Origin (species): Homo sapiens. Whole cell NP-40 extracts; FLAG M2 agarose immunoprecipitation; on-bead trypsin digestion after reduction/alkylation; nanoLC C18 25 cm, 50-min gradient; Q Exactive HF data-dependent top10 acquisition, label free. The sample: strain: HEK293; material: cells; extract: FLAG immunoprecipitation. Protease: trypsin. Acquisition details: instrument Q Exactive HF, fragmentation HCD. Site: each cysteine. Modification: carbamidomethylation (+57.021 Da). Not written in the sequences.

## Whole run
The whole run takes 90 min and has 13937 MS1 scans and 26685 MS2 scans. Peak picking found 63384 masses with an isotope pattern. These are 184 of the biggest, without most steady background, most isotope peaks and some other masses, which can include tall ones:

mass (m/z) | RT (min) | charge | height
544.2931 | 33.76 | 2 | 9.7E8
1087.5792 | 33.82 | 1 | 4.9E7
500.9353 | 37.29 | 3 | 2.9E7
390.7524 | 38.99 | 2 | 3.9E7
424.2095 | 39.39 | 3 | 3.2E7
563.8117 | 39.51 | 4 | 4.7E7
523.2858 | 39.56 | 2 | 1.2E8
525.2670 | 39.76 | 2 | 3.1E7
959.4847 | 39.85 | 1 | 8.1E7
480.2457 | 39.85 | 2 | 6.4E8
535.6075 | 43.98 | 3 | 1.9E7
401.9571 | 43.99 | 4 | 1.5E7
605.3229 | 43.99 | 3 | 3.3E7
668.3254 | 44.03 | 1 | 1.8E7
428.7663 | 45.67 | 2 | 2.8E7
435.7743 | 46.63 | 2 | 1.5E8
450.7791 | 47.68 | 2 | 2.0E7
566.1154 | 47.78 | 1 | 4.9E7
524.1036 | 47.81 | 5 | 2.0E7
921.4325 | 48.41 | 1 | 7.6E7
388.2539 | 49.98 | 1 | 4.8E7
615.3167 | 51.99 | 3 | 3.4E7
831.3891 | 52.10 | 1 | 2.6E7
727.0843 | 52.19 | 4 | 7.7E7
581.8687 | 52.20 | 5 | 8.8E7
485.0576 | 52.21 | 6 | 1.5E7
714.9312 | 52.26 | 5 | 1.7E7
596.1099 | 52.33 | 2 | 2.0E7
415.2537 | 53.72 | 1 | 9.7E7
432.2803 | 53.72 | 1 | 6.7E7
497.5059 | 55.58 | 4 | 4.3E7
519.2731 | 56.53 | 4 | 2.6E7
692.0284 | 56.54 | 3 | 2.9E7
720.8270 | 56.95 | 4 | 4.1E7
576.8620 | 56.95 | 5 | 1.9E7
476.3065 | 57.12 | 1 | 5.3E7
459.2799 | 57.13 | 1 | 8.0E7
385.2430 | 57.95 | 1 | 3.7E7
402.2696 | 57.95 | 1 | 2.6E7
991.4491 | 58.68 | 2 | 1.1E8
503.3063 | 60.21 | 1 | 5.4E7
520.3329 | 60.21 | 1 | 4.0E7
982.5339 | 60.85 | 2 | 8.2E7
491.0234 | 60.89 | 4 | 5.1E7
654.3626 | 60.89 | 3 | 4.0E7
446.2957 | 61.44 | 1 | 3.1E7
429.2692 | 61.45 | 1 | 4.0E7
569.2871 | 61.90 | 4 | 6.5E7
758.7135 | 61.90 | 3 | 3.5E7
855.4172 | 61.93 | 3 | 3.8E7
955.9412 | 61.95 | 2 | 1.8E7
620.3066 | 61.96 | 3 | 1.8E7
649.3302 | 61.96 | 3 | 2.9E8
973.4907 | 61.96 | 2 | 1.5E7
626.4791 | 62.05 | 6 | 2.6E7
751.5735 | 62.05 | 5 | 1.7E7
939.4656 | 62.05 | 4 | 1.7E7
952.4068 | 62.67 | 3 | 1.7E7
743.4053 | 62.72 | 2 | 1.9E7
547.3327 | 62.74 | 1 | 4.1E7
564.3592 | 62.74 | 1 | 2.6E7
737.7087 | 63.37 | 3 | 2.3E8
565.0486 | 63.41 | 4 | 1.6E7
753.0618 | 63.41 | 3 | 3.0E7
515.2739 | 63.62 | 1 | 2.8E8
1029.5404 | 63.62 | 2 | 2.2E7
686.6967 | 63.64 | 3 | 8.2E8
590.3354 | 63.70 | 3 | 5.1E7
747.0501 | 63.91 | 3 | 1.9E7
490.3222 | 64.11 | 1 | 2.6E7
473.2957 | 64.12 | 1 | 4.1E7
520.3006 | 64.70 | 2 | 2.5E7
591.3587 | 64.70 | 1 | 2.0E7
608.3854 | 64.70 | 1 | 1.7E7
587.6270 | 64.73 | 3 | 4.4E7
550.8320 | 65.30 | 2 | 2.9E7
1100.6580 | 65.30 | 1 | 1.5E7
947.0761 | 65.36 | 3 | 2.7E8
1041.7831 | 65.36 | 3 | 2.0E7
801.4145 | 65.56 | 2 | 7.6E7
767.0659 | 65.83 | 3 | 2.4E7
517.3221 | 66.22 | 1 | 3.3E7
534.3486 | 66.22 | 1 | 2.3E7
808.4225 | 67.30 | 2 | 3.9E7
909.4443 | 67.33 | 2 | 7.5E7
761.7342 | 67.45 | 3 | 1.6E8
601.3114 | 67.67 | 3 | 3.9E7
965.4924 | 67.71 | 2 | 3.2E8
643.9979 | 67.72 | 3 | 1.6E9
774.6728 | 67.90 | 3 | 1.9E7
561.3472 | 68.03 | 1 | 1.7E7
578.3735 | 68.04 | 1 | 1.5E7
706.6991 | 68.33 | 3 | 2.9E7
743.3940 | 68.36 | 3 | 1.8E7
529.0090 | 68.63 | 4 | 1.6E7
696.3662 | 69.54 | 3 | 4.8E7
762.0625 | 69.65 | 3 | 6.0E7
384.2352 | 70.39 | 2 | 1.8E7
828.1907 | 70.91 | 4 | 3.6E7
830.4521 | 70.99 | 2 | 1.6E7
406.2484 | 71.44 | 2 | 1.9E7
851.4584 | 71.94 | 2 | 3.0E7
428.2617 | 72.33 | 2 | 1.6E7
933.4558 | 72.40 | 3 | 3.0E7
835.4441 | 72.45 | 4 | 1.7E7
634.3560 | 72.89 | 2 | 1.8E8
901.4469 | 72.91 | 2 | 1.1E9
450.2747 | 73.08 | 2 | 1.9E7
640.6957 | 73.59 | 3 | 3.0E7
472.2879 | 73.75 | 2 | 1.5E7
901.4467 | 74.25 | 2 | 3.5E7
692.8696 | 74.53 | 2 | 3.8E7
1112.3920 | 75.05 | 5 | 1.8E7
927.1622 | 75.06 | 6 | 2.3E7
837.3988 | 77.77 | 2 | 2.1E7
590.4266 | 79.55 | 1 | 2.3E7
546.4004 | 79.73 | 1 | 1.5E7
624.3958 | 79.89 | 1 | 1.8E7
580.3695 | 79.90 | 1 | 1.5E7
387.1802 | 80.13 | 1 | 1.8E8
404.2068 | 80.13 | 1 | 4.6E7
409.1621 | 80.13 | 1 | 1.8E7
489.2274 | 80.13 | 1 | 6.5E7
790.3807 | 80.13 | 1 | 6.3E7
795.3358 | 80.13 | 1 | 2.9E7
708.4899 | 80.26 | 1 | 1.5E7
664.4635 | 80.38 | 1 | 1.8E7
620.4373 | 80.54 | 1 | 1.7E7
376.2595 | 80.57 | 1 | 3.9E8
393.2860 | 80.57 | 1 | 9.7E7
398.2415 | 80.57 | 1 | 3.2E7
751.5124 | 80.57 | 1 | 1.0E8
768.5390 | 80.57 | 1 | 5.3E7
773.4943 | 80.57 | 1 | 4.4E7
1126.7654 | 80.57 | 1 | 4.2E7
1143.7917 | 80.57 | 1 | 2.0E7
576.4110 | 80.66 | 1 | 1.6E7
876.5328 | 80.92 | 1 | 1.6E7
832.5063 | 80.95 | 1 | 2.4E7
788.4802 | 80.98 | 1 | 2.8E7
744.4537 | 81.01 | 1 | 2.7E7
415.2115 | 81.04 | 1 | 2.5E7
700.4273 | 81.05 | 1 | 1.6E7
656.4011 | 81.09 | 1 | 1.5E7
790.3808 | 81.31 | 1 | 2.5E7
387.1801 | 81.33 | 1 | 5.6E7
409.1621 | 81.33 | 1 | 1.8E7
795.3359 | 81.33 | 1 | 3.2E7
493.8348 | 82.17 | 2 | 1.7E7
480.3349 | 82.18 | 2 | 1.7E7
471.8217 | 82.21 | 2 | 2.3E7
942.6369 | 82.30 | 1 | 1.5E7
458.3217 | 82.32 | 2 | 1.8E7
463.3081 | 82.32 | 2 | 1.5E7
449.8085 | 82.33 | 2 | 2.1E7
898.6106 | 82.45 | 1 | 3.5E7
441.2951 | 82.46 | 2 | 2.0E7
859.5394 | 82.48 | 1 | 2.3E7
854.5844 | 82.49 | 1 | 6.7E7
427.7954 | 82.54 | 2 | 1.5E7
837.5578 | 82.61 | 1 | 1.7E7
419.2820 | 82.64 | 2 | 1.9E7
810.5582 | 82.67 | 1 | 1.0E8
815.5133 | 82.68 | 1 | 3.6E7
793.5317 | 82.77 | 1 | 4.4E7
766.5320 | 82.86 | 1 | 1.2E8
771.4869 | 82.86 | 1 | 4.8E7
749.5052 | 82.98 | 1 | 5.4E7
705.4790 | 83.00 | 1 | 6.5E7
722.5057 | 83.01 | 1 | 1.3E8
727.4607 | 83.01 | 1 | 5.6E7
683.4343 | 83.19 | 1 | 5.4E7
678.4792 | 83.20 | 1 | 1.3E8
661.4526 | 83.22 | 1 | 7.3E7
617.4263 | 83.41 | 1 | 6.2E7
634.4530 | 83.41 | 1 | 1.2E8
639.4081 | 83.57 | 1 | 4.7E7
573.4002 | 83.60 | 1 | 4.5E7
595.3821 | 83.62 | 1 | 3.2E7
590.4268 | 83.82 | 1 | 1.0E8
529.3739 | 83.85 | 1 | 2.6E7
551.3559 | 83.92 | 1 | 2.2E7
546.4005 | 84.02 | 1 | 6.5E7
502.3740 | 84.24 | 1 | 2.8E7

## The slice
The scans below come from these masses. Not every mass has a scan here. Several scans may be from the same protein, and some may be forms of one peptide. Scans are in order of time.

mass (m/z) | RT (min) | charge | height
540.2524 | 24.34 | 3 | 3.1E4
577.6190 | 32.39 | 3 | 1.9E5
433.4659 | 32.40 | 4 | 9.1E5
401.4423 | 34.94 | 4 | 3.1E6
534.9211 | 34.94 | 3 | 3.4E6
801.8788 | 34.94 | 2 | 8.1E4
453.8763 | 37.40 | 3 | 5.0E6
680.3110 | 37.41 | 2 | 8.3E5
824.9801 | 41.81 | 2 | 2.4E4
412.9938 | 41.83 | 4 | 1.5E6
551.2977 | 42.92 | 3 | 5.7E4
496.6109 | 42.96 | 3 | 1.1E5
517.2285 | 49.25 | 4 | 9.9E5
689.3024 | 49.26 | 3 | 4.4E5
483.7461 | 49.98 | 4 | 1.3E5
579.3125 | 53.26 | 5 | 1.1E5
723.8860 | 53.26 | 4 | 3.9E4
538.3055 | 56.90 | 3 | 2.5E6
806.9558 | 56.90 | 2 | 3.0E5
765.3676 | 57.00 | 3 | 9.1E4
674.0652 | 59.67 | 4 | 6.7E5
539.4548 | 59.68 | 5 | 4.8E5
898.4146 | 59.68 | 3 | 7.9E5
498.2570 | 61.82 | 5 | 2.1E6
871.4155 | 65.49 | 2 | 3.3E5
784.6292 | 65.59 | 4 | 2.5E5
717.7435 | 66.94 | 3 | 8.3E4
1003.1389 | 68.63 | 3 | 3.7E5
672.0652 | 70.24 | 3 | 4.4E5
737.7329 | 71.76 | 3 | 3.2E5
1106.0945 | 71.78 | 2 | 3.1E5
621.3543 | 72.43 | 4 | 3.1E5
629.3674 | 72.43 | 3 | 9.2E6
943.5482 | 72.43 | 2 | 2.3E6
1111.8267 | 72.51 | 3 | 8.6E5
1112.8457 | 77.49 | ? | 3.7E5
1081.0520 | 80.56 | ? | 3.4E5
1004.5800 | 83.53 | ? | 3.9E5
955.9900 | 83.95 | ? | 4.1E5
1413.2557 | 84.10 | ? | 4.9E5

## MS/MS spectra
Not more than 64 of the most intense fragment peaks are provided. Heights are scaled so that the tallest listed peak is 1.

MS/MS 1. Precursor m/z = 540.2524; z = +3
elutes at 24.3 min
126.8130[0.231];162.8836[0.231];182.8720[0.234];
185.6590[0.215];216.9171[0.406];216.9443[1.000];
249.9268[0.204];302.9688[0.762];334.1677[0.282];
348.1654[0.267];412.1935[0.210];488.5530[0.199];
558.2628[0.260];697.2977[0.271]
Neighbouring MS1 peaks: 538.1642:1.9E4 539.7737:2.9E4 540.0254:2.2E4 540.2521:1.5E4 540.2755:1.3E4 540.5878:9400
Best hit: SRADAGHAGVSANM[+15.9949]MK (confidence 45%); else SRADAGHAGVSANMM[+15.9949]K (confidence 45%)
Explained peaks, taking the likeliest candidate:
126.8130[0.231] ?;162.8836[0.231] ?;182.8720[0.234] ?;
185.6590[0.215] ?;216.9171[0.406] ?;216.9443[1.000] ?;
249.9268[0.204] ?;302.9688[0.762] ?;334.1677[0.282] ?;
348.1654[0.267] b7(2+);412.1935[0.210] b9(2+);488.5530[0.199] ?;
558.2628[0.260] b6;697.2977[0.271] y6

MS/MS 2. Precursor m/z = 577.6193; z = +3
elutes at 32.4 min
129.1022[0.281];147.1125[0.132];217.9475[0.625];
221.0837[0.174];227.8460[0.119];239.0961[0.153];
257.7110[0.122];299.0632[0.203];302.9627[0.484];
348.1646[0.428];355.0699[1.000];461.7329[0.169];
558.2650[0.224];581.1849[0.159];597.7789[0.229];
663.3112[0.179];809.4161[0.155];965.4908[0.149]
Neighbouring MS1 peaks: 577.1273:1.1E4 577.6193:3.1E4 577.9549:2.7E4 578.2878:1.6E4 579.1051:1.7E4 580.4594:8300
Best hit: SRADAGHAGVSANMMKK (confidence 90%)
Explained peaks:
129.1022[0.281] y1-H2O;147.1125[0.132] y1;217.9475[0.625] ?;
221.0837[0.174] ?;227.8460[0.119] ?;239.0961[0.153] ?;
257.7110[0.122] ?;299.0632[0.203] ?;302.9627[0.484] ?;
348.1646[0.428] b7(2+);355.0699[1.000] ?;461.7329[0.169] b10(2+);
558.2650[0.224] b6;581.1849[0.159] ?;597.7789[0.229] b13(2+);
663.3112[0.179] b14(2+);809.4161[0.155] y7;965.4908[0.149] y9

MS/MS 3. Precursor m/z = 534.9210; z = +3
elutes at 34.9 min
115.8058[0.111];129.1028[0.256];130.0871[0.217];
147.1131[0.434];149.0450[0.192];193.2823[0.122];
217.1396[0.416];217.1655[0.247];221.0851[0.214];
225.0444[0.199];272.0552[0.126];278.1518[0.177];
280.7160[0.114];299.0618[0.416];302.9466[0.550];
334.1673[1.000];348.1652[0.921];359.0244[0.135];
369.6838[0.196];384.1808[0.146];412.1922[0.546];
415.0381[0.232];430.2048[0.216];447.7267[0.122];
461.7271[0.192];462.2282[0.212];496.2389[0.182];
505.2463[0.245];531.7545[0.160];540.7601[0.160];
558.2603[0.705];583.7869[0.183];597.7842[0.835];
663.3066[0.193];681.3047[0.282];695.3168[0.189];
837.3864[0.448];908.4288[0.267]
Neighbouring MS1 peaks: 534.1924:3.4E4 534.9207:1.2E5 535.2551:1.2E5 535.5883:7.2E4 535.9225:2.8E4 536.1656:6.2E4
Relative to scan 2, this peptide measures about 128.09 Da lighter. Shared peaks include scan 2's b6, b7(2+), b10(2+), b13(2+), b14(2+) and y1. Shifted by that mass: that scan's y7 to 681.3047 (y6 here), y9 to 837.3864 (y8 here).
Best hit: SRADAGHAGVSANMMK (confidence 99%)
Explained peaks:
115.8058[0.111] ?;129.1028[0.256] y1-H2O;130.0871[0.217] y1-NH3;
147.1131[0.434] y1;149.0450[0.192] ?;193.2823[0.122] ?;
217.1396[0.416] ?;217.1655[0.247] ?;221.0851[0.214] ?;
225.0444[0.199] ?;272.0552[0.126] ?;278.1518[0.177] y2;
280.7160[0.114] ?;299.0618[0.416] ?;302.9466[0.550] ?;
334.1673[1.000] ?;348.1652[0.921] b7(2+);359.0244[0.135] ?;
369.6838[0.196] ?;384.1808[0.146] ?;412.1922[0.546] b9(2+);
415.0381[0.232] ?;430.2048[0.216] b4;447.7267[0.122] ?;
461.7271[0.192] b10(2+);462.2282[0.212] b10(2+) M+1;496.2389[0.182] b11-H2O(2+);
505.2463[0.245] b11(2+);531.7545[0.160] b12-H2O(2+);540.7601[0.160] b12(2+);
558.2603[0.705] b6;583.7869[0.183] ?;597.7842[0.835] b13(2+);
663.3066[0.193] b14(2+);681.3047[0.282] y6;695.3168[0.189] b7;
837.3864[0.448] y8;908.4288[0.267] y9

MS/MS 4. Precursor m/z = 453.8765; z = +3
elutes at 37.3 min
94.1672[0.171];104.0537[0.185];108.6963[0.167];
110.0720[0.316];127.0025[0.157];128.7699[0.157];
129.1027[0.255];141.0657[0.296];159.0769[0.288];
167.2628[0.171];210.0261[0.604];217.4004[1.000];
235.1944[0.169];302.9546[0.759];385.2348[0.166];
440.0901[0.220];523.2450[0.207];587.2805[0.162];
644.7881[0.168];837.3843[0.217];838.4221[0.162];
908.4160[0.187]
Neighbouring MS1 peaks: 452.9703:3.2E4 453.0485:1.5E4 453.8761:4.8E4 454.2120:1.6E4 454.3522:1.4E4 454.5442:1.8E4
Best hit: ADAGHAGVSANMMK (confidence 90%)
Explained peaks:
94.1672[0.171] ?;104.0537[0.185] Imm-M;108.6963[0.167] ?;
110.0720[0.316] Imm-H;127.0025[0.157] ?;128.7699[0.157] ?;
129.1027[0.255] y1-H2O;141.0657[0.296] ?;159.0769[0.288] a2;
167.2628[0.171] ?;210.0261[0.604] ?;217.4004[1.000] ?;
235.1944[0.169] ?;302.9546[0.759] ?;385.2348[0.166] ?;
440.0901[0.220] ?;523.2450[0.207] y4;587.2805[0.162] y12(2+);
644.7881[0.168] y13(2+);837.3843[0.217] b10;838.4221[0.162] ?;
908.4160[0.187] y9

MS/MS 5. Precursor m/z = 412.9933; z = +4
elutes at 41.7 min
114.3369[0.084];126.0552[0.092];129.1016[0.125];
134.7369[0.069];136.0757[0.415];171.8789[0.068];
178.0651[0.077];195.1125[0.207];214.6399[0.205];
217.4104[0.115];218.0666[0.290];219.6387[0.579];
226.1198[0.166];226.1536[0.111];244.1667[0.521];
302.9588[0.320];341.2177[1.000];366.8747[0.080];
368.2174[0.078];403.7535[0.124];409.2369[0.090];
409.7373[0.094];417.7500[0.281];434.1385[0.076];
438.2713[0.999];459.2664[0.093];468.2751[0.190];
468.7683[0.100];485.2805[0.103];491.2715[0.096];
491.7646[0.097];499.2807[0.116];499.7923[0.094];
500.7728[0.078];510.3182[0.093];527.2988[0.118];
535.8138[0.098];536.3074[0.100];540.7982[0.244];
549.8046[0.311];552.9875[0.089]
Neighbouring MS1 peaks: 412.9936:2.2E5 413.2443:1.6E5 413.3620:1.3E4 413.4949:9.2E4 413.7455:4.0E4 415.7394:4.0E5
Best hit: GRPKAPQVYTIPPPK (confidence 99%)
Explained peaks:
114.3369[0.084] ?;126.0552[0.092] ?;129.1016[0.125] y1-H2O;
134.7369[0.069] ?;136.0757[0.415] Imm-Y;171.8789[0.068] ?;
178.0651[0.077] ?;195.1125[0.207] internal PP;214.6399[0.205] ?;
217.4104[0.115] ?;218.0666[0.290] ?;219.6387[0.579] y4(2+);
226.1198[0.166] internal PQ;226.1536[0.111] y2-H2O;244.1667[0.521] y2;
302.9588[0.320] ?;341.2177[1.000] y3;366.8747[0.080] b10(3+);
368.2174[0.078] b7(2+);403.7535[0.124] ?;409.2369[0.090] b8-NH3(2+);
409.7373[0.094] b8-NH3(2+) M+1;417.7500[0.281] b8(2+);434.1385[0.076] ?;
438.2713[0.999] y4;459.2664[0.093] ?;468.2751[0.190] ?;
468.7683[0.100] ?;485.2805[0.103] ?;491.2715[0.096] ?;
491.7646[0.097] ?;499.2807[0.116] b9(2+);499.7923[0.094] ?;
500.7728[0.078] ?;510.3182[0.093] b5;527.2988[0.118] ?;
535.8138[0.098] ?;536.3074[0.100] ?;540.7982[0.244] b10-H2O(2+);
549.8046[0.311] b10(2+);552.9875[0.089] ?

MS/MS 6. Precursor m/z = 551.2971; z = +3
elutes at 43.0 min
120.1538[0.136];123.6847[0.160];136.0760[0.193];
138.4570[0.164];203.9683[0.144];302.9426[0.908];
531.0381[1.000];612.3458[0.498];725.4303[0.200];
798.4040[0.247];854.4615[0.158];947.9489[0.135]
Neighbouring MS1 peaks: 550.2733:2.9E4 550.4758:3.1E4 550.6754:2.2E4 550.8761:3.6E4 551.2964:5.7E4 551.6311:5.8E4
Best hit: AIRDGVIEASINHEK (confidence 60%)
Explained peaks:
120.1538[0.136] ?;123.6847[0.160] ?;136.0760[0.193] ?;
138.4570[0.164] ?;203.9683[0.144] ?;302.9426[0.908] ?;
531.0381[1.000] ?;612.3458[0.498] b6;725.4303[0.200] b7;
798.4040[0.247] y7;854.4615[0.158] b8;947.9489[0.135] ?

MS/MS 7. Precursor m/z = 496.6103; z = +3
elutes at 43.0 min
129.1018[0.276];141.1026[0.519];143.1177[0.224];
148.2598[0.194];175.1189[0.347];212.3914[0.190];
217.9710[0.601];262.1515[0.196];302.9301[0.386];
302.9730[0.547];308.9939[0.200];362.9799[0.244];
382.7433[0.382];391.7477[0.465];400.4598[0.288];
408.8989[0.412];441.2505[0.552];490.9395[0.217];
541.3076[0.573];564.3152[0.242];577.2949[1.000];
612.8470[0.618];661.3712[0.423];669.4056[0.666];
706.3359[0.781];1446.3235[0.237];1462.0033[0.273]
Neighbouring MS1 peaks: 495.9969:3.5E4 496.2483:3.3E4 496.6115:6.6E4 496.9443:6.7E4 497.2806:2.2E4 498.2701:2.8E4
Best hit: AVRVDKLESEVSR (confidence 99%)
Explained peaks:
129.1018[0.276] ?;141.1026[0.519] ?;143.1177[0.224] a2;
148.2598[0.194] ?;175.1189[0.347] y1;212.3914[0.190] ?;
217.9710[0.601] ?;262.1515[0.196] y2;302.9301[0.386] ?;
302.9730[0.547] ?;308.9939[0.200] ?;362.9799[0.244] ?;
382.7433[0.382] b7-H2O(2+);391.7477[0.465] b7(2+);400.4598[0.288] ?;
408.8989[0.412] ?;441.2505[0.552] ?;490.9395[0.217] precursor-NH3(3+);
541.3076[0.573] b5;564.3152[0.242] ?;577.2949[1.000] y5;
612.8470[0.618] ?;661.3712[0.423] ?;669.4056[0.666] b6;
706.3359[0.781] y6;1446.3235[0.237] ?;1462.0033[0.273] ?

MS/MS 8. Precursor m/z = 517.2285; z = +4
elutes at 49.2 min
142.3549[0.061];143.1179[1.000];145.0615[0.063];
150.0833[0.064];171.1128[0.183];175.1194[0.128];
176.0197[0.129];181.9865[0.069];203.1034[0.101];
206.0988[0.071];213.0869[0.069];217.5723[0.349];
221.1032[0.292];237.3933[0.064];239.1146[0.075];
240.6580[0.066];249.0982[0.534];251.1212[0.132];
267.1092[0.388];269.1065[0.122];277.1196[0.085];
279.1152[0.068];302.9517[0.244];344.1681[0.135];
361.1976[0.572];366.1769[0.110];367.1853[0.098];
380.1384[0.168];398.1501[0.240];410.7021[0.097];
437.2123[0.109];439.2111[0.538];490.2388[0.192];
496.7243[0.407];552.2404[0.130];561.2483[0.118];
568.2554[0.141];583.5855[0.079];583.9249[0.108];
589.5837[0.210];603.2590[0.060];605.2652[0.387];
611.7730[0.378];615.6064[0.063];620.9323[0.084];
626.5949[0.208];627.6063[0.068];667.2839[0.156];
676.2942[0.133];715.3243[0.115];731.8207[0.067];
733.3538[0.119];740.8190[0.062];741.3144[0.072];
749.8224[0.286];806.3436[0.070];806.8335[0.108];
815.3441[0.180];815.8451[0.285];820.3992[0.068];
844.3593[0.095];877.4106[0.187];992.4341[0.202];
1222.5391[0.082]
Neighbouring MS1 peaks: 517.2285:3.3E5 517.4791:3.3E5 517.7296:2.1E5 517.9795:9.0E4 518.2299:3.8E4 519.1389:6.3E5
Best hit: AVEHMFETEDGSKDEWR (confidence 99%)
Explained peaks:
142.3549[0.061] ?;143.1179[1.000] a2;145.0615[0.063] internal GS;
150.0833[0.064] ?;171.1128[0.183] b2;175.1194[0.128] y1;
176.0197[0.129] ?;181.9865[0.069] ?;203.1034[0.101] ?;
206.0988[0.071] ?;213.0869[0.069] ?;217.5723[0.349] ?;
221.1032[0.292] ?;237.3933[0.064] ?;239.1146[0.075] internal EH-CO;
240.6580[0.066] ?;249.0982[0.534] internal EH-H2O;251.1212[0.132] internal MF-CO;
267.1092[0.388] internal EH;269.1065[0.122] internal HM;277.1196[0.085] internal FE;
279.1152[0.068] internal MF;302.9517[0.244] ?;344.1681[0.135] y2-NH3;
361.1976[0.572] y2;366.1769[0.110] internal VEH;367.1853[0.098] y5(2+);
380.1384[0.168] internal EHM-H2O;398.1501[0.240] internal EHM;410.7021[0.097] y6(2+);
437.2123[0.109] b4;439.2111[0.538] y7(2+);490.2388[0.192] y3;
496.7243[0.407] y8(2+);552.2404[0.130] y9-H2O(2+);561.2483[0.118] y9(2+);
568.2554[0.141] b5;583.5855[0.079] ?;583.9249[0.108] ?;
589.5837[0.210] y14(3+);603.2590[0.060] y10-NH3(2+);605.2652[0.387] y4;
611.7730[0.378] y10(2+);615.6064[0.063] ?;620.9323[0.084] ?;
626.5949[0.208] ?;627.6063[0.068] ?;667.2839[0.156] b12(2+);
676.2942[0.133] y11(2+);715.3243[0.115] b6;731.8207[0.067] ?;
733.3538[0.119] y5;740.8190[0.062] y12-H2O(2+);741.3144[0.072] y12-NH3(2+);
749.8224[0.286] y12(2+);806.3436[0.070] y13-H2O(2+);806.8335[0.108] y13-NH3(2+);
815.3441[0.180] y13(2+);815.8451[0.285] y13(2+) M+1;820.3992[0.068] y6;
844.3593[0.095] b7;877.4106[0.187] y7;992.4341[0.202] y8;
1222.5391[0.082] y10

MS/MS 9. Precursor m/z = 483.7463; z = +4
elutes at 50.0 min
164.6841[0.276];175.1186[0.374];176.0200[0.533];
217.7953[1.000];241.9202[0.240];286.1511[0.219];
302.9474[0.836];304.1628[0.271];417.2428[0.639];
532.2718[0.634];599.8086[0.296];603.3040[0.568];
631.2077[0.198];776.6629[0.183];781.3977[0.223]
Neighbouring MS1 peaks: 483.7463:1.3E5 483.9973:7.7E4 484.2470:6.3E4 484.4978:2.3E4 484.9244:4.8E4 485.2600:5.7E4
Best hit: SDIKLFKHNDMADLER (confidence 90%)
Explained peaks:
164.6841[0.276] ?;175.1186[0.374] y1;176.0200[0.533] ?;
217.7953[1.000] ?;241.9202[0.240] ?;286.1511[0.219] y2-H2O;
302.9474[0.836] ?;304.1628[0.271] y2;417.2428[0.639] y3;
532.2718[0.634] y4;599.8086[0.296] b10(2+);603.3040[0.568] y5;
631.2077[0.198] ?;776.6629[0.183] ?;781.3977[0.223] ?

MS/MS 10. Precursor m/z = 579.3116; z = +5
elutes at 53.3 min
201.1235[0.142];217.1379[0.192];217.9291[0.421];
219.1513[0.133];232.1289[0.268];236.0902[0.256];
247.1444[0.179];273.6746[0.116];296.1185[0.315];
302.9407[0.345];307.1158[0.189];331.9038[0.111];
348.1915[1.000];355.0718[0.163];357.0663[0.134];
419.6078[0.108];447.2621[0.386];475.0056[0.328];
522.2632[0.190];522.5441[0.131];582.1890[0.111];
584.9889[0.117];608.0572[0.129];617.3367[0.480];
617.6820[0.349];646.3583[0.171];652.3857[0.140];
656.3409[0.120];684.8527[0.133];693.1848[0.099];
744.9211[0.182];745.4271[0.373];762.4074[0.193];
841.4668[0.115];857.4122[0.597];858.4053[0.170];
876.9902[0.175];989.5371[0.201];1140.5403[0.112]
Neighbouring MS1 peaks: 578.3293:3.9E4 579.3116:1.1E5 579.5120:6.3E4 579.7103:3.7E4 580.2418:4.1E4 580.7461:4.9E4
Best hit: SVRPTDSNVSPAISIHEIGAVGATKTER (confidence 90%)
Explained peaks:
201.1235[0.142] ?;217.1379[0.192] ?;217.9291[0.421] ?;
219.1513[0.133] ?;232.1289[0.268] ?;236.0902[0.256] ?;
247.1444[0.179] ?;273.6746[0.116] ?;296.1185[0.315] ?;
302.9407[0.345] ?;307.1158[0.189] ?;331.9038[0.111] ?;
348.1915[1.000] ?;355.0718[0.163] ?;357.0663[0.134] ?;
419.6078[0.108] ?;447.2621[0.386] ?;475.0056[0.328] ?;
522.2632[0.190] b10(2+);522.5441[0.131] ?;582.1890[0.111] ?;
584.9889[0.117] y17(3+);608.0572[0.129] ?;617.3367[0.480] y18(3+);
617.6820[0.349] ?;646.3583[0.171] y19(3+);652.3857[0.140] ?;
656.3409[0.120] b6;684.8527[0.133] y13(2+);693.1848[0.099] ?;
744.9211[0.182] ?;745.4271[0.373] ?;762.4074[0.193] y7;
841.4668[0.115] y16(2+);857.4122[0.597] b8;858.4053[0.170] ?;
876.9902[0.175] y17(2+);989.5371[0.201] y10;1140.5403[0.112] ?

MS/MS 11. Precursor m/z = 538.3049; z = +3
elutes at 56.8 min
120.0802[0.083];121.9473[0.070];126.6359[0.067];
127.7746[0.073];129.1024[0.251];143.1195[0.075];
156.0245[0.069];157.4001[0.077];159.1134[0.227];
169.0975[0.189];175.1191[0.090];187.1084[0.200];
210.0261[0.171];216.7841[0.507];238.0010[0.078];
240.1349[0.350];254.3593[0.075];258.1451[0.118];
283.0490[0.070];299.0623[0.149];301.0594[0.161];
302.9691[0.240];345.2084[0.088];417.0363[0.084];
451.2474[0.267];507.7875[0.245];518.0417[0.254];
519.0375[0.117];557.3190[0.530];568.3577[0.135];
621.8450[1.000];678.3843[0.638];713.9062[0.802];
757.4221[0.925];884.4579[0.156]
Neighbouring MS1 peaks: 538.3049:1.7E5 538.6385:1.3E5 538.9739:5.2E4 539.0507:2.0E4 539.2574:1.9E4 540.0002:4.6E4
Best hit: VSALEVLPDRVATSR (confidence 99%)
Explained peaks:
120.0802[0.083] ?;121.9473[0.070] ?;126.6359[0.067] ?;
127.7746[0.073] ?;129.1024[0.251] ?;143.1195[0.075] ?;
156.0245[0.069] ?;157.4001[0.077] ?;159.1134[0.227] a2;
169.0975[0.189] b2-H2O;175.1191[0.090] y1;187.1084[0.200] b2;
210.0261[0.171] ?;216.7841[0.507] ?;238.0010[0.078] ?;
240.1349[0.350] b3-H2O;254.3593[0.075] ?;258.1451[0.118] b3;
283.0490[0.070] ?;299.0623[0.149] ?;301.0594[0.161] ?;
302.9691[0.240] ?;345.2084[0.088] y6(2+);417.0363[0.084] ?;
451.2474[0.267] y8(2+);507.7875[0.245] y9(2+);518.0417[0.254] ?;
519.0375[0.117] ?;557.3190[0.530] y10(2+);568.3577[0.135] ?;
621.8450[1.000] y11(2+);678.3843[0.638] y12(2+);713.9062[0.802] y13(2+);
757.4221[0.925] y14(2+);884.4579[0.156] y8-NH3

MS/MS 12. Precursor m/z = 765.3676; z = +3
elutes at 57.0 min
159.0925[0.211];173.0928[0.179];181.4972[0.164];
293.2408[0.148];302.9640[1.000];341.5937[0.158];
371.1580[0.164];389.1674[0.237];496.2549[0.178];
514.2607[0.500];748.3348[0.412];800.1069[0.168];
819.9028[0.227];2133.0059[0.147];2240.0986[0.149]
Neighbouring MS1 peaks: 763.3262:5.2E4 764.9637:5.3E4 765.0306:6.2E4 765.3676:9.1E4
Best hit: SLAHSFRDLPTNDPCHRDR (confidence 35%)
Explained peaks:
159.0925[0.211] ?;173.0928[0.179] ?;181.4972[0.164] ?;
293.2408[0.148] ?;302.9640[1.000] ?;341.5937[0.158] ?;
371.1580[0.164] ?;389.1674[0.237] ?;496.2549[0.178] b5;
514.2607[0.500] b9(2+);748.3348[0.412] y12(2+);800.1069[0.168] ?;
819.9028[0.227] ?;2133.0059[0.147] ?;2240.0986[0.149] ?

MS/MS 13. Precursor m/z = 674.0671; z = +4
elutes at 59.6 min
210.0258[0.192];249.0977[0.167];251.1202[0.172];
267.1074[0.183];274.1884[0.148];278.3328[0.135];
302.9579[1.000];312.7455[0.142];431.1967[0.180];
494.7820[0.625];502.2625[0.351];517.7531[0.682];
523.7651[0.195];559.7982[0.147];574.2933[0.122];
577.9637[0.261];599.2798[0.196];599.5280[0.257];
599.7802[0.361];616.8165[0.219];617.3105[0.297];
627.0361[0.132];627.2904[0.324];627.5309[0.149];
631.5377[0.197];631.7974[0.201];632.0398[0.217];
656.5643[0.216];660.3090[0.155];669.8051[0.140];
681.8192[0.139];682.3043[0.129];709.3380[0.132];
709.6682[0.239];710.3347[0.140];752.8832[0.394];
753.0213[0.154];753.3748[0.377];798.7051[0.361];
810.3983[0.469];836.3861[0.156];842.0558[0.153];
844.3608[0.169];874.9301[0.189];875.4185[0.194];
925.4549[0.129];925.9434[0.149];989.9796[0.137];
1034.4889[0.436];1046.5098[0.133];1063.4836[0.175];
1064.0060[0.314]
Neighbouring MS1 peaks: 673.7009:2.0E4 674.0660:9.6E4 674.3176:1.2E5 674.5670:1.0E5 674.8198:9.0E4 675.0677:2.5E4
Relative to scan 8, the neutral mass is about 627.35 Da heavier. Shared peaks include scan 8's b7. Shifted by that mass, divided by the ion's charge: scan 8's y7(2+) to 752.8832 (y13(2+) here), y8(2+) to 810.3983 (y14(2+) here), y9(2+) to 874.9301 (y15(2+) here), y10(2+) to 925.4549 (y16(2+) here), y11(2+) to 989.9796 (y17(2+) here).
Best hit: AVEHMFETEDGSKDEWRGMVLAR (confidence 90%)
Explained peaks:
210.0258[0.192] ?;249.0977[0.167] ?;251.1202[0.172] ?;
267.1074[0.183] ?;274.1884[0.148] ?;278.3328[0.135] ?;
302.9579[1.000] ?;312.7455[0.142] ?;431.1967[0.180] ?;
494.7820[0.625] y8(2+);502.2625[0.351] y13(3+);517.7531[0.682] ?;
523.7651[0.195] ?;559.7982[0.147] ?;574.2933[0.122] ?;
577.9637[0.261] ?;599.2798[0.196] y20(4+);599.5280[0.257] y20(4+) M+1;
599.7802[0.361] y20(4+) M+2;616.8165[0.219] y10(2+);617.3105[0.297] y16(3+);
627.0361[0.132] ?;627.2904[0.324] ?;627.5309[0.149] ?;
631.5377[0.197] y21(4+);631.7974[0.201] ?;632.0398[0.217] ?;
656.5643[0.216] ?;660.3090[0.155] y17(3+);669.8051[0.140] precursor-NH3(4+);
681.8192[0.139] ?;682.3043[0.129] ?;709.3380[0.132] y18(3+);
709.6682[0.239] y18(3+) M+1;710.3347[0.140] ?;752.8832[0.394] y13(2+);
753.0213[0.154] y19(3+);753.3748[0.377] ?;798.7051[0.361] y20(3+);
810.3983[0.469] y14(2+);836.3861[0.156] ?;842.0558[0.153] ?;
844.3608[0.169] b7;874.9301[0.189] y15(2+);875.4185[0.194] ?;
925.4549[0.129] y16(2+);925.9434[0.149] ?;989.9796[0.137] y17(2+);
1034.4889[0.436] ?;1046.5098[0.133] ?;1063.4836[0.175] y18(2+);
1064.0060[0.314] ?

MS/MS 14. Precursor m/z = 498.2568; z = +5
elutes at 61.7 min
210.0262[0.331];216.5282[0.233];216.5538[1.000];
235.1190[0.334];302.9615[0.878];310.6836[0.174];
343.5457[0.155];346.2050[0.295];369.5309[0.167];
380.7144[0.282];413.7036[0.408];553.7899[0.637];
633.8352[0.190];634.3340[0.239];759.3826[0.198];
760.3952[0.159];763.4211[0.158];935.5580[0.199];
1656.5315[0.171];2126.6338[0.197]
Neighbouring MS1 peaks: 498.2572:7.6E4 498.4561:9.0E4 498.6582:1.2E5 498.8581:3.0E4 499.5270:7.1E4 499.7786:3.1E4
Best hit: no reliable match

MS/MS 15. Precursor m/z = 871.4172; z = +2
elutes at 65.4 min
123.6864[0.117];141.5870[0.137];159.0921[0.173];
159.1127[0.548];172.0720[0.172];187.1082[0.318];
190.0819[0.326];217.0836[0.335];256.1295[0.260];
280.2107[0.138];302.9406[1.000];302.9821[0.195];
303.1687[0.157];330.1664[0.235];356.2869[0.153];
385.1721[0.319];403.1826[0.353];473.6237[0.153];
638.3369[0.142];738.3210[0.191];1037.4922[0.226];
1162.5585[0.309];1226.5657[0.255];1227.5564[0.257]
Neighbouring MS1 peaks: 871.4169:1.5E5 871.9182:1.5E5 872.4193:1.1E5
Best hit: unidentified

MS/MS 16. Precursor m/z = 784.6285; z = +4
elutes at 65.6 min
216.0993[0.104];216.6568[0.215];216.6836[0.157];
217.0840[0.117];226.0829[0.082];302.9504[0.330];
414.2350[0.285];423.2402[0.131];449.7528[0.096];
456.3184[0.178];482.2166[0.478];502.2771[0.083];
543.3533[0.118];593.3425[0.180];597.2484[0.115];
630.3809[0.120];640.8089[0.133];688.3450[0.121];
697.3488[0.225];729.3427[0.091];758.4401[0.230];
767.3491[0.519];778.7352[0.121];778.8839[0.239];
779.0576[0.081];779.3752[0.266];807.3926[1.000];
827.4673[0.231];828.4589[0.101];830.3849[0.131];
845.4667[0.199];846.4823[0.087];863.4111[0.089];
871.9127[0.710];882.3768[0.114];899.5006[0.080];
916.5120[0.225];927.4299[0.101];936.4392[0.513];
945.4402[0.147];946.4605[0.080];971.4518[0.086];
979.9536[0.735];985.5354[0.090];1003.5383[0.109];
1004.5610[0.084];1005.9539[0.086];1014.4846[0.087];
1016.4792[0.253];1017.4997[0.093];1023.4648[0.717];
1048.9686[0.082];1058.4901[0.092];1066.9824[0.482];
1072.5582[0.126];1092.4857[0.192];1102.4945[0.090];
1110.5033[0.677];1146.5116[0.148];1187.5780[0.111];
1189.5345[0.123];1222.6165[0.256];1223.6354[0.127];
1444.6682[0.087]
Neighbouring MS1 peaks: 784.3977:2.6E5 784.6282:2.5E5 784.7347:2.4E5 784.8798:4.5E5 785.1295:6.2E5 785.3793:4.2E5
Best hit: KITLSSQSASSSSEEGYLERIDGLDFCR (confidence 99%)
Explained peaks:
216.0993[0.104] internal SQ;216.6568[0.215] ?;216.6836[0.157] ?;
217.0840[0.117] internal SE;226.0829[0.082] ?;302.9504[0.330] ?;
414.2350[0.285] b8-H2O(2+);423.2402[0.131] b8(2+);449.7528[0.096] b9-H2O(2+);
456.3184[0.178] b4;482.2166[0.478] y3;502.2771[0.083] b10(2+);
543.3533[0.118] b5;593.3425[0.180] ?;597.2484[0.115] y4;
630.3809[0.120] b6;640.8089[0.133] y10(2+);688.3450[0.121] b14-H2O(2+);
697.3488[0.225] b14(2+);729.3427[0.091] ?;758.4401[0.230] b7;
767.3491[0.519] y6;778.7352[0.121] ?;778.8839[0.239] y12(2+);
779.0576[0.081] ?;779.3752[0.266] ?;807.3926[1.000] y13(2+);
827.4673[0.231] b8-H2O;828.4589[0.101] b8-NH3;830.3849[0.131] ?;
845.4667[0.199] b8;846.4823[0.087] ?;863.4111[0.089] b17-NH3(2+);
871.9127[0.710] b17(2+);882.3768[0.114] y7;899.5006[0.080] b9-NH3;
916.5120[0.225] b9;927.4299[0.101] y15-H2O(2+);936.4392[0.513] y15(2+);
945.4402[0.147] ?;946.4605[0.080] ?;971.4518[0.086] y16-NH3(2+);
979.9536[0.735] y16(2+);985.5354[0.090] b10-H2O;1003.5383[0.109] b10;
1004.5610[0.084] ?;1005.9539[0.086] ?;1014.4846[0.087] ?;
1016.4792[0.253] ?;1017.4997[0.093] ?;1023.4648[0.717] y17(2+);
1048.9686[0.082] ?;1058.4901[0.092] ?;1066.9824[0.482] y18(2+);
1072.5582[0.126] b11-H2O;1092.4857[0.192] ?;1102.4945[0.090] ?;
1110.5033[0.677] y19(2+);1146.5116[0.148] ?;1187.5780[0.111] ?;
1189.5345[0.123] y21(2+);1222.6165[0.256] ?;1223.6354[0.127] ?;
1444.6682[0.087] ?

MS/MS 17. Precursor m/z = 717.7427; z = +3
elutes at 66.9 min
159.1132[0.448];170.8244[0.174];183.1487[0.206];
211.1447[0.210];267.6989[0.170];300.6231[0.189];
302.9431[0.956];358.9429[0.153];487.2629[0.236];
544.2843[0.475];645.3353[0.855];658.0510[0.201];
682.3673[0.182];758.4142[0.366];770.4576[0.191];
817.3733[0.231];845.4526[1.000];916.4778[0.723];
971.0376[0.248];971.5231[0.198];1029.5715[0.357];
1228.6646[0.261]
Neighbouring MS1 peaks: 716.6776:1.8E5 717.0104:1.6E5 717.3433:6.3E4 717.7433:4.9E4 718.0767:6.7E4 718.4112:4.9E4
Best hit: LPSGEVVKIAQLASITGPQSR (confidence 99%)
Explained peaks:
159.1132[0.448] ?;170.8244[0.174] ?;183.1487[0.206] a2;
211.1447[0.210] b2;267.6989[0.170] ?;300.6231[0.189] ?;
302.9431[0.956] ?;358.9429[0.153] ?;487.2629[0.236] y4;
544.2843[0.475] y5;645.3353[0.855] y6;658.0510[0.201] ?;
682.3673[0.182] b7;758.4142[0.366] y7;770.4576[0.191] ?;
817.3733[0.231] ?;845.4526[1.000] y8;916.4778[0.723] y9;
971.0376[0.248] y19(2+);971.5231[0.198] ?;1029.5715[0.357] y10;
1228.6646[0.261] y12

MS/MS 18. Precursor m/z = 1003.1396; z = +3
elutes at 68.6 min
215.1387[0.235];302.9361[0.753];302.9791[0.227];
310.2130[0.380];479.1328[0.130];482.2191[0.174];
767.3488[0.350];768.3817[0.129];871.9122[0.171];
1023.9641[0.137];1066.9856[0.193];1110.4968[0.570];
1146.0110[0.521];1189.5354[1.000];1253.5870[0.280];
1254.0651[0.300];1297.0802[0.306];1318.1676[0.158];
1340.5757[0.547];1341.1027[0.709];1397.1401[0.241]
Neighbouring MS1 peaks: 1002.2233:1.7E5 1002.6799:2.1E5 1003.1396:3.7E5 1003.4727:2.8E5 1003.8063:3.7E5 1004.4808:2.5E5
Relative to scan 16, the neutral mass is about 128.09 Da lighter. Recurring here: scan 16's y3, y6, y18(2+), y19(2+) and y21(2+).
Best hit: ITLSSQSASSSSEEGYLERIDGLDFCR (confidence 90%)
Explained peaks:
215.1387[0.235] b2;302.9361[0.753] ?;302.9791[0.227] ?;
310.2130[0.380] b3-H2O;479.1328[0.130] ?;482.2191[0.174] y3;
767.3488[0.350] y6;768.3817[0.129] ?;871.9122[0.171] y14(2+);
1023.9641[0.137] ?;1066.9856[0.193] y18(2+);1110.4968[0.570] y19(2+);
1146.0110[0.521] y20(2+);1189.5354[1.000] y21(2+);1253.5870[0.280] ?;
1254.0651[0.300] ?;1297.0802[0.306] y23(2+);1318.1676[0.158] ?;
1340.5757[0.547] y24(2+);1341.1027[0.709] ?;1397.1401[0.241] y25(2+)

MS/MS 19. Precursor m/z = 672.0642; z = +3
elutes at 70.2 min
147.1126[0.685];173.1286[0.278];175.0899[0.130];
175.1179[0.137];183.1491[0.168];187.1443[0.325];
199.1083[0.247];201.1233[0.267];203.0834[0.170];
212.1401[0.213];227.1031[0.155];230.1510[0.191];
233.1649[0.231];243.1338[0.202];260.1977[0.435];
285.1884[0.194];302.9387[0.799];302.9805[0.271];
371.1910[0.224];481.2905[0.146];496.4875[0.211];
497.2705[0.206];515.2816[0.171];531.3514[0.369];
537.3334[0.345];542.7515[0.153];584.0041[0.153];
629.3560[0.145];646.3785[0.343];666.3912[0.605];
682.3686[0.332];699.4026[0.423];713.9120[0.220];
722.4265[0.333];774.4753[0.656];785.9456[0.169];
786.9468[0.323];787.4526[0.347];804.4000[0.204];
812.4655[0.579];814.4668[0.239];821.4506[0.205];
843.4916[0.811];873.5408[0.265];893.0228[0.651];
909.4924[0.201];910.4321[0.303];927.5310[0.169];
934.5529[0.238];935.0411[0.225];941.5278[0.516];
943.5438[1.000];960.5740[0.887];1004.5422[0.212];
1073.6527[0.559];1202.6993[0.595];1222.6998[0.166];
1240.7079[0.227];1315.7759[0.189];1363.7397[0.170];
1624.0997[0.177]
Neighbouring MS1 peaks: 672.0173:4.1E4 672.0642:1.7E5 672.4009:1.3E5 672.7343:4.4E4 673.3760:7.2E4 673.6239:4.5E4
Best hit: KTVLEQLELSVKDGTILK (confidence 99%)
Explained peaks:
147.1126[0.685] y1;173.1286[0.278] internal TV-CO;175.0899[0.130] ?;
175.1179[0.137] ?;183.1491[0.168] ?;187.1443[0.325] y3(2+);
199.1083[0.247] ?;201.1233[0.267] internal TV;203.0834[0.170] ?;
212.1401[0.213] b2-H2O;227.1031[0.155] ?;230.1510[0.191] b2;
233.1649[0.231] ?;243.1338[0.202] internal LE;260.1977[0.435] y2;
285.1884[0.194] ?;302.9387[0.799] ?;302.9805[0.271] ?;
371.1910[0.224] internal LEQ;481.2905[0.146] ?;496.4875[0.211] ?;
497.2705[0.206] ?;515.2816[0.171] ?;531.3514[0.369] y5;
537.3334[0.345] y10(2+);542.7515[0.153] ?;584.0041[0.153] ?;
629.3560[0.145] y6-NH3;646.3785[0.343] y6;666.3912[0.605] precursor-NH3(3+);
682.3686[0.332] b6-NH3;699.4026[0.423] b6;713.9120[0.220] y13-NH3(2+);
722.4265[0.333] y13(2+);774.4753[0.656] y7;785.9456[0.169] ?;
786.9468[0.323] y14(2+);787.4526[0.347] y14(2+) M+1;804.4000[0.204] ?;
812.4655[0.579] b15-H2O(2+);814.4668[0.239] ?;821.4506[0.205] b15(2+);
843.4916[0.811] y15(2+);873.5408[0.265] y8;893.0228[0.651] y16(2+);
909.4924[0.201] ?;910.4321[0.303] ?;927.5310[0.169] ?;
934.5529[0.238] b17(2+);935.0411[0.225] y17-NH3(2+);941.5278[0.516] b8;
943.5438[1.000] y17(2+);960.5740[0.887] y9;1004.5422[0.212] ?;
1073.6527[0.559] y10;1202.6993[0.595] y11;1222.6998[0.166] b11-H2O;
1240.7079[0.227] b11;1315.7759[0.189] y12;1363.7397[0.170] ?;
1624.0997[0.177] ?

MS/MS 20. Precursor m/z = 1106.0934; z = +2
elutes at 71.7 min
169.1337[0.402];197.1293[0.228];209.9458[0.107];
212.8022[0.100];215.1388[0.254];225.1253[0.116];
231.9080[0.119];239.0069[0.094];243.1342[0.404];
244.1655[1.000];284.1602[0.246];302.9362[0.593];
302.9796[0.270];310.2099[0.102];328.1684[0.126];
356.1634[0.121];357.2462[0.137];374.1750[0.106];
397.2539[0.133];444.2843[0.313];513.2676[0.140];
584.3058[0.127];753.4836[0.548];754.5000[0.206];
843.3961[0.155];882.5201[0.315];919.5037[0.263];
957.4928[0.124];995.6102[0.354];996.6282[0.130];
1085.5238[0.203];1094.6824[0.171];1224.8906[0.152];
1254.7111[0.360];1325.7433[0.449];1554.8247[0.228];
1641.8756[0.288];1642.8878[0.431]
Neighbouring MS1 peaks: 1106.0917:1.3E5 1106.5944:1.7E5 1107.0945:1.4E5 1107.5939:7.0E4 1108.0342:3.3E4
Best hit: EIMPVSTQACVIEPIVSIPK (confidence 99%)
Explained peaks:
169.1337[0.402] internal PV-CO;197.1293[0.228] internal PV;209.9458[0.107] ?;
212.8022[0.100] ?;215.1388[0.254] a2;225.1253[0.116] b2-H2O;
231.9080[0.119] ?;239.0069[0.094] ?;243.1342[0.404] b2;
244.1655[1.000] y2;284.1602[0.246] internal PVS;302.9362[0.593] ?;
302.9796[0.270] ?;310.2099[0.102] internal PIV;328.1684[0.126] internal MPV;
356.1634[0.121] b3-H2O;357.2462[0.137] y3;374.1750[0.106] b3;
397.2539[0.133] ?;444.2843[0.313] y4;513.2676[0.140] internal PVSTQ;
584.3058[0.127] internal PVSTQA;753.4836[0.548] y7;754.5000[0.206] ?;
843.3961[0.155] ?;882.5201[0.315] y8;919.5037[0.263] y17(2+);
957.4928[0.124] ?;995.6102[0.354] y9;996.6282[0.130] ?;
1085.5238[0.203] ?;1094.6824[0.171] y10;1224.8906[0.152] ?;
1254.7111[0.360] y11;1325.7433[0.449] y12;1554.8247[0.228] ?;
1641.8756[0.288] y15;1642.8878[0.431] y15 M+1

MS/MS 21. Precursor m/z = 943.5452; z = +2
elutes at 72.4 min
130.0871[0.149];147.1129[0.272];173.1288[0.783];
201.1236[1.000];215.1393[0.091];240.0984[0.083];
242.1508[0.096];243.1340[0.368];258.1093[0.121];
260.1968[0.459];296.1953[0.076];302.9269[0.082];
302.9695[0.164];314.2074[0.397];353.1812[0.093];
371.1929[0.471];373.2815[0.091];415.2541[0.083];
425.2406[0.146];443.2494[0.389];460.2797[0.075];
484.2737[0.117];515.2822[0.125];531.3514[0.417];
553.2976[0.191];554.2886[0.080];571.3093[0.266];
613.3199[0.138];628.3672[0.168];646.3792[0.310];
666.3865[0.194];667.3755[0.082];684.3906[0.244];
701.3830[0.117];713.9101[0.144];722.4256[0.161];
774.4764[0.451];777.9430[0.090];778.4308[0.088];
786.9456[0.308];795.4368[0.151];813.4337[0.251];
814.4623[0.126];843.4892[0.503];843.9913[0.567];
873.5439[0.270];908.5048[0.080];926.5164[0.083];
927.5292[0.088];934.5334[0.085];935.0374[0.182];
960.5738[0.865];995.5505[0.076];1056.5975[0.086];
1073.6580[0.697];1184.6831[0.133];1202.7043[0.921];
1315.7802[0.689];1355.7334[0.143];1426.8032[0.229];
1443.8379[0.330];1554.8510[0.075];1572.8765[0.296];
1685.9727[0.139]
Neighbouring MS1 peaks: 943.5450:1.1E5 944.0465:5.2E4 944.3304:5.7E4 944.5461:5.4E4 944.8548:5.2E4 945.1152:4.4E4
Relative to scan 19, this peptide measures about 128.09 Da lighter. The peaks in common include that scan's y8, y9, y10, y11, y12, y13(2+), y14(2+) and y15(2+). Shifted by that mass: scan 19's b6 to 571.3093 (b5 here), b8 to 813.4337 (b7 here).
Best hit: TVLEQLELSVKDGTILK (confidence 99%)
Explained peaks:
130.0871[0.149] y1-NH3;147.1129[0.272] y1;173.1288[0.783] a2;
201.1236[1.000] b2;215.1393[0.091] internal TI;240.0984[0.083] internal EQ-H2O;
242.1508[0.096] internal QL;243.1340[0.368] internal LE;258.1093[0.121] internal EQ;
260.1968[0.459] y2;296.1953[0.076] b3-H2O;302.9269[0.082] ?;
302.9695[0.164] ?;314.2074[0.397] b3;353.1812[0.093] internal LEQ-H2O;
371.1929[0.471] internal LEQ;373.2815[0.091] y3;415.2541[0.083] a4;
425.2406[0.146] b4-H2O;443.2494[0.389] b4;460.2797[0.075] ?;
484.2737[0.117] internal LEQL;515.2822[0.125] ?;531.3514[0.417] y5;
553.2976[0.191] b5-H2O;554.2886[0.080] b5-NH3;571.3093[0.266] b5;
613.3199[0.138] ?;628.3672[0.168] y6-H2O;646.3792[0.310] y6;
666.3865[0.194] b6-H2O;667.3755[0.082] ?;684.3906[0.244] b6;
701.3830[0.117] ?;713.9101[0.144] y13-NH3(2+);722.4256[0.161] y13(2+);
774.4764[0.451] y7;777.9430[0.090] y14-H2O(2+);778.4308[0.088] y14-NH3(2+);
786.9456[0.308] y14(2+);795.4368[0.151] ?;813.4337[0.251] b7;
814.4623[0.126] ?;843.4892[0.503] y15(2+);843.9913[0.567] y15(2+) M+1;
873.5439[0.270] y8;908.5048[0.080] b8-H2O;926.5164[0.083] b8;
927.5292[0.088] ?;934.5334[0.085] precursor-H2O(2+);935.0374[0.182] precursor-NH3(2+);
960.5738[0.865] y9;995.5505[0.076] b9-H2O;1056.5975[0.086] ?;
1073.6580[0.697] y10;1184.6831[0.133] y11-H2O;1202.7043[0.921] y11;
1315.7802[0.689] y12;1355.7334[0.143] b12;1426.8032[0.229] y13-NH3;
1443.8379[0.330] y13;1554.8510[0.075] ?;1572.8765[0.296] y14;
1685.9727[0.139] y15

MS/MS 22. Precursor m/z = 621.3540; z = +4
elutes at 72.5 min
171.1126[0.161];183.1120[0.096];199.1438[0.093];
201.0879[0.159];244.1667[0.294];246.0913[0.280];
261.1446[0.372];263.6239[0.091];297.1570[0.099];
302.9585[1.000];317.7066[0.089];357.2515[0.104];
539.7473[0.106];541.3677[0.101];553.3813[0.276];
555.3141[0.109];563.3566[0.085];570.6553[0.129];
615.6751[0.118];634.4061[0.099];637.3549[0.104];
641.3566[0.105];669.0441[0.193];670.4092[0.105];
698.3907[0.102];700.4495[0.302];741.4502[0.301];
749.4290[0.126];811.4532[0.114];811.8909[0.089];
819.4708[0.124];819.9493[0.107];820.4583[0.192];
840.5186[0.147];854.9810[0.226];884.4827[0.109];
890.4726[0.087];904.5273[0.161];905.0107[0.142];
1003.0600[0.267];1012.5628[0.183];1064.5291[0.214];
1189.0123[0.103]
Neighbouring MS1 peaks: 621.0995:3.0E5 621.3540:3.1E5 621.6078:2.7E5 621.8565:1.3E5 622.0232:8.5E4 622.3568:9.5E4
Best hit: MNIGKPNAKDIADVTAVAEAILPK with an M+3 precursor (confidence 85%)
Explained peaks:
171.1126[0.161] ?;183.1120[0.096] ?;199.1438[0.093] ?;
201.0879[0.159] ?;244.1667[0.294] y2;246.0913[0.280] b2;
261.1446[0.372] ?;263.6239[0.091] ?;297.1570[0.099] ?;
302.9585[1.000] ?;317.7066[0.089] ?;357.2515[0.104] y3;
539.7473[0.106] ?;541.3677[0.101] y5;553.3813[0.276] ?;
555.3141[0.109] ?;563.3566[0.085] ?;570.6553[0.129] ?;
615.6751[0.118] ?;634.4061[0.099] ?;637.3549[0.104] ?;
641.3566[0.105] b6;669.0441[0.193] ?;670.4092[0.105] y6;
698.3907[0.102] ?;700.4495[0.302] ?;741.4502[0.301] y7;
749.4290[0.126] ?;811.4532[0.114] ?;811.8909[0.089] ?;
819.4708[0.124] ?;819.9493[0.107] ?;820.4583[0.192] ?;
840.5186[0.147] y8;854.9810[0.226] ?;884.4827[0.109] ?;
890.4726[0.087] ?;904.5273[0.161] ?;905.0107[0.142] ?;
1003.0600[0.267] ?;1012.5628[0.183] ?;1064.5291[0.214] ?;
1189.0123[0.103] ?

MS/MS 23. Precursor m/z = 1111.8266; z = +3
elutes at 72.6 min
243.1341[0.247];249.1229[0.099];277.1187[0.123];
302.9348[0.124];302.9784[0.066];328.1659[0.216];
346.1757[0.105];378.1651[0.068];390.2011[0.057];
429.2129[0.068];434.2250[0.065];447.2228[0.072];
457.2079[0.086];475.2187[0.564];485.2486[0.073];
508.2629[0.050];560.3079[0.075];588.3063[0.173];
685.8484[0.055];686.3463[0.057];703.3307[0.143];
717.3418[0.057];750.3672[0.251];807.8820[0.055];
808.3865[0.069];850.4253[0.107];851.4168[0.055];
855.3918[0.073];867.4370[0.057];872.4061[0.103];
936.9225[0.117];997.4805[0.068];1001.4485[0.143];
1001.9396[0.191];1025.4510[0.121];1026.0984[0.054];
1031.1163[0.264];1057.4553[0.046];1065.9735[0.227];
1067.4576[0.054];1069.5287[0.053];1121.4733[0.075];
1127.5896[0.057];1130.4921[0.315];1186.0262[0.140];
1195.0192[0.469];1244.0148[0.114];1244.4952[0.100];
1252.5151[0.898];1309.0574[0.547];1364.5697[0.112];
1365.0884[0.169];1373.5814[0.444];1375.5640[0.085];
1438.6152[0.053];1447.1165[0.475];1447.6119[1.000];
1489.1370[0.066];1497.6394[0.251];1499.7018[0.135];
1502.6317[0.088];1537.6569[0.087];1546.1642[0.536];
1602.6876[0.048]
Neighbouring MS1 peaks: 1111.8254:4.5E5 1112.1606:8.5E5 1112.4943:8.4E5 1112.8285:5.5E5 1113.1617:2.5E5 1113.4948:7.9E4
Best hit: LEPTFEIDEEEEEEDENELFPREYFR (confidence 99%)
Explained peaks:
243.1341[0.247] b2;249.1229[0.099] internal TF;277.1187[0.123] internal FE;
302.9348[0.124] ?;302.9784[0.066] ?;328.1659[0.216] internal PTF-H2O;
346.1757[0.105] internal PTF;378.1651[0.068] internal TFE;390.2011[0.057] internal FEI;
429.2129[0.068] ?;434.2250[0.065] y6(2+);447.2228[0.072] ?;
457.2079[0.086] ?;475.2187[0.564] internal EPTF;485.2486[0.073] y3;
508.2629[0.050] ?;560.3079[0.075] a5;588.3063[0.173] b5;
685.8484[0.055] y10(2+);686.3463[0.057] y10(2+) M+1;703.3307[0.143] internal PTFEID;
717.3418[0.057] b6;750.3672[0.251] y11(2+);807.8820[0.055] y12(2+);
808.3865[0.069] y12(2+) M+1;850.4253[0.107] y6-NH3;851.4168[0.055] ?;
855.3918[0.073] ?;867.4370[0.057] y6;872.4061[0.103] y13(2+);
936.9225[0.117] y14(2+);997.4805[0.068] y7-NH3;1001.4485[0.143] y15(2+);
1001.9396[0.191] ?;1025.4510[0.121] ?;1026.0984[0.054] ?;
1031.1163[0.264] y24(3+);1057.4553[0.046] y16-NH3(2+);1065.9735[0.227] y16(2+);
1067.4576[0.054] ?;1069.5287[0.053] ?;1121.4733[0.075] y17-H2O(2+);
1127.5896[0.057] y8;1130.4921[0.315] y17(2+);1186.0262[0.140] y18-H2O(2+);
1195.0192[0.469] y18(2+);1244.0148[0.114] y19-NH3(2+);1244.4952[0.100] ?;
1252.5151[0.898] y19(2+);1309.0574[0.547] y20(2+);1364.5697[0.112] y21-H2O(2+);
1365.0884[0.169] y21-NH3(2+);1373.5814[0.444] y21(2+);1375.5640[0.085] ?;
1438.6152[0.053] y22-NH3(2+);1447.1165[0.475] y22(2+);1447.6119[1.000] y22(2+) M+1;
1489.1370[0.066] y23-NH3(2+);1497.6394[0.251] y23(2+);1499.7018[0.135] y11;
1502.6317[0.088] ?;1537.6569[0.087] y24-NH3(2+);1546.1642[0.536] y24(2+);
1602.6876[0.048] ?

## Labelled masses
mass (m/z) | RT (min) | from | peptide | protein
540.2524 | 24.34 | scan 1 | SRADAGHAGVSANM[+15.9949]MK (site uncertain) | SPIN1
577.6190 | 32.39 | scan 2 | SRADAGHAGVSANMMKK | SPIN1
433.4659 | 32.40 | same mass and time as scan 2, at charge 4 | SRADAGHAGVSANMMKK | SPIN1
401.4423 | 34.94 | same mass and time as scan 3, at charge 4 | SRADAGHAGVSANMMK | SPIN1
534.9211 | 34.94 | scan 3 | SRADAGHAGVSANMMK | SPIN1
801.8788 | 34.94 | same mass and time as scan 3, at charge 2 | SRADAGHAGVSANMMK | SPIN1
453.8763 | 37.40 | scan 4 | ADAGHAGVSANMMK | SPIN1
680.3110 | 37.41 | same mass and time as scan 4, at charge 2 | ADAGHAGVSANMMK | SPIN1
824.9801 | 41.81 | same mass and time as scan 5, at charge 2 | GRPKAPQVYTIPPPK | -
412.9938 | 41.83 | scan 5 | GRPKAPQVYTIPPPK | -
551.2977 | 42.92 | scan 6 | AIRDGVIEASINHEK (uncertain) | PSMD3, if the peptide is right
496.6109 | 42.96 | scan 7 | AVRVDKLESEVSR | CCDC88A
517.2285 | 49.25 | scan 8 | AVEHMFETEDGSKDEWR | SPIN1
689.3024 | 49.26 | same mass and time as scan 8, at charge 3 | AVEHMFETEDGSKDEWR | SPIN1
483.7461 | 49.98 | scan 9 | SDIKLFKHNDMADLER | SPTLC1
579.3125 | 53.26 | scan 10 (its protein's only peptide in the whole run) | SVRPTDSNVSPAISIHEIGAVGATKTER | PHKA1 (rests on one peptide)
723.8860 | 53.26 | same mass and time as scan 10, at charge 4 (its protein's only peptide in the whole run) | SVRPTDSNVSPAISIHEIGAVGATKTER | PHKA1 (rests on one peptide)
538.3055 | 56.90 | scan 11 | VSALEVLPDRVATSR | SPIN1
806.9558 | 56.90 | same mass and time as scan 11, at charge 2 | VSALEVLPDRVATSR | SPIN1
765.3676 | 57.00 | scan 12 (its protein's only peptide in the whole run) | SLAHSFRDLPTNDPCHRDR (only a guess) | UBQLNL, if the peptide is right (rests on one peptide)
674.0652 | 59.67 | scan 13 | AVEHMFETEDGSKDEWRGMVLAR | SPIN1
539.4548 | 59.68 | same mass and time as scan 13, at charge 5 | AVEHMFETEDGSKDEWRGMVLAR | SPIN1
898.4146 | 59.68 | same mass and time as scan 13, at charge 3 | AVEHMFETEDGSKDEWRGMVLAR | SPIN1
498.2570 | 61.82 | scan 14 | unknown | -
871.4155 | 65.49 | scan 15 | unknown | -
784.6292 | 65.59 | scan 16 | KITLSSQSASSSSEEGYLERIDGLDFCR | KAT6A
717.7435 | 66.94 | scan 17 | LPSGEVVKIAQLASITGPQSR | EP400
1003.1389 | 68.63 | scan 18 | ITLSSQSASSSSEEGYLERIDGLDFCR | KAT6A
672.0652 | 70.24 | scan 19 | KTVLEQLELSVKDGTILK | KAT6A
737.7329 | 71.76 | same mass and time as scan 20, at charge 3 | EIMPVSTQACVIEPIVSIPK | KAT6A
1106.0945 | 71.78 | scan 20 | EIMPVSTQACVIEPIVSIPK | KAT6A
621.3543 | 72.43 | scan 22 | MNIGKPNAKDIADVTAVAEAILPK with an M+3 precursor | EP400
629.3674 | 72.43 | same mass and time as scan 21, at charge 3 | TVLEQLELSVKDGTILK | KAT6A
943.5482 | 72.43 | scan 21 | TVLEQLELSVKDGTILK | KAT6A
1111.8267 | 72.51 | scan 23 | LEPTFEIDEEEEEEDENELFPREYFR | KAT6A
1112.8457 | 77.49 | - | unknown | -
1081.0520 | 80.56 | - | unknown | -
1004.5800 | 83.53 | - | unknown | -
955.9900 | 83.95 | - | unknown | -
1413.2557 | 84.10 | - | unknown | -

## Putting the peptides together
- Scans 1, 2, 3, 4, 8, 11 and 13: 6 peptides of Spindlin-1 (SPIN1, Q9Y657). These scans cover residues 13-29, 108-122 and 136-158 of its 262 residues.
- Scans 16, 18, 19, 20, 21 and 23: 6 peptides of Histone acetyltransferase KAT6A (KAT6A, Q92794). These scans cover residues 45-62, 367-394, 1061-1086 and 1178-1197 of its 2004 residues.
- Scans 17 and 22: 2 peptides of E1A-binding protein p400 (EP400, Q96L91). These scans cover residues 1047-1070 and 1598-1618 of its 3159 residues.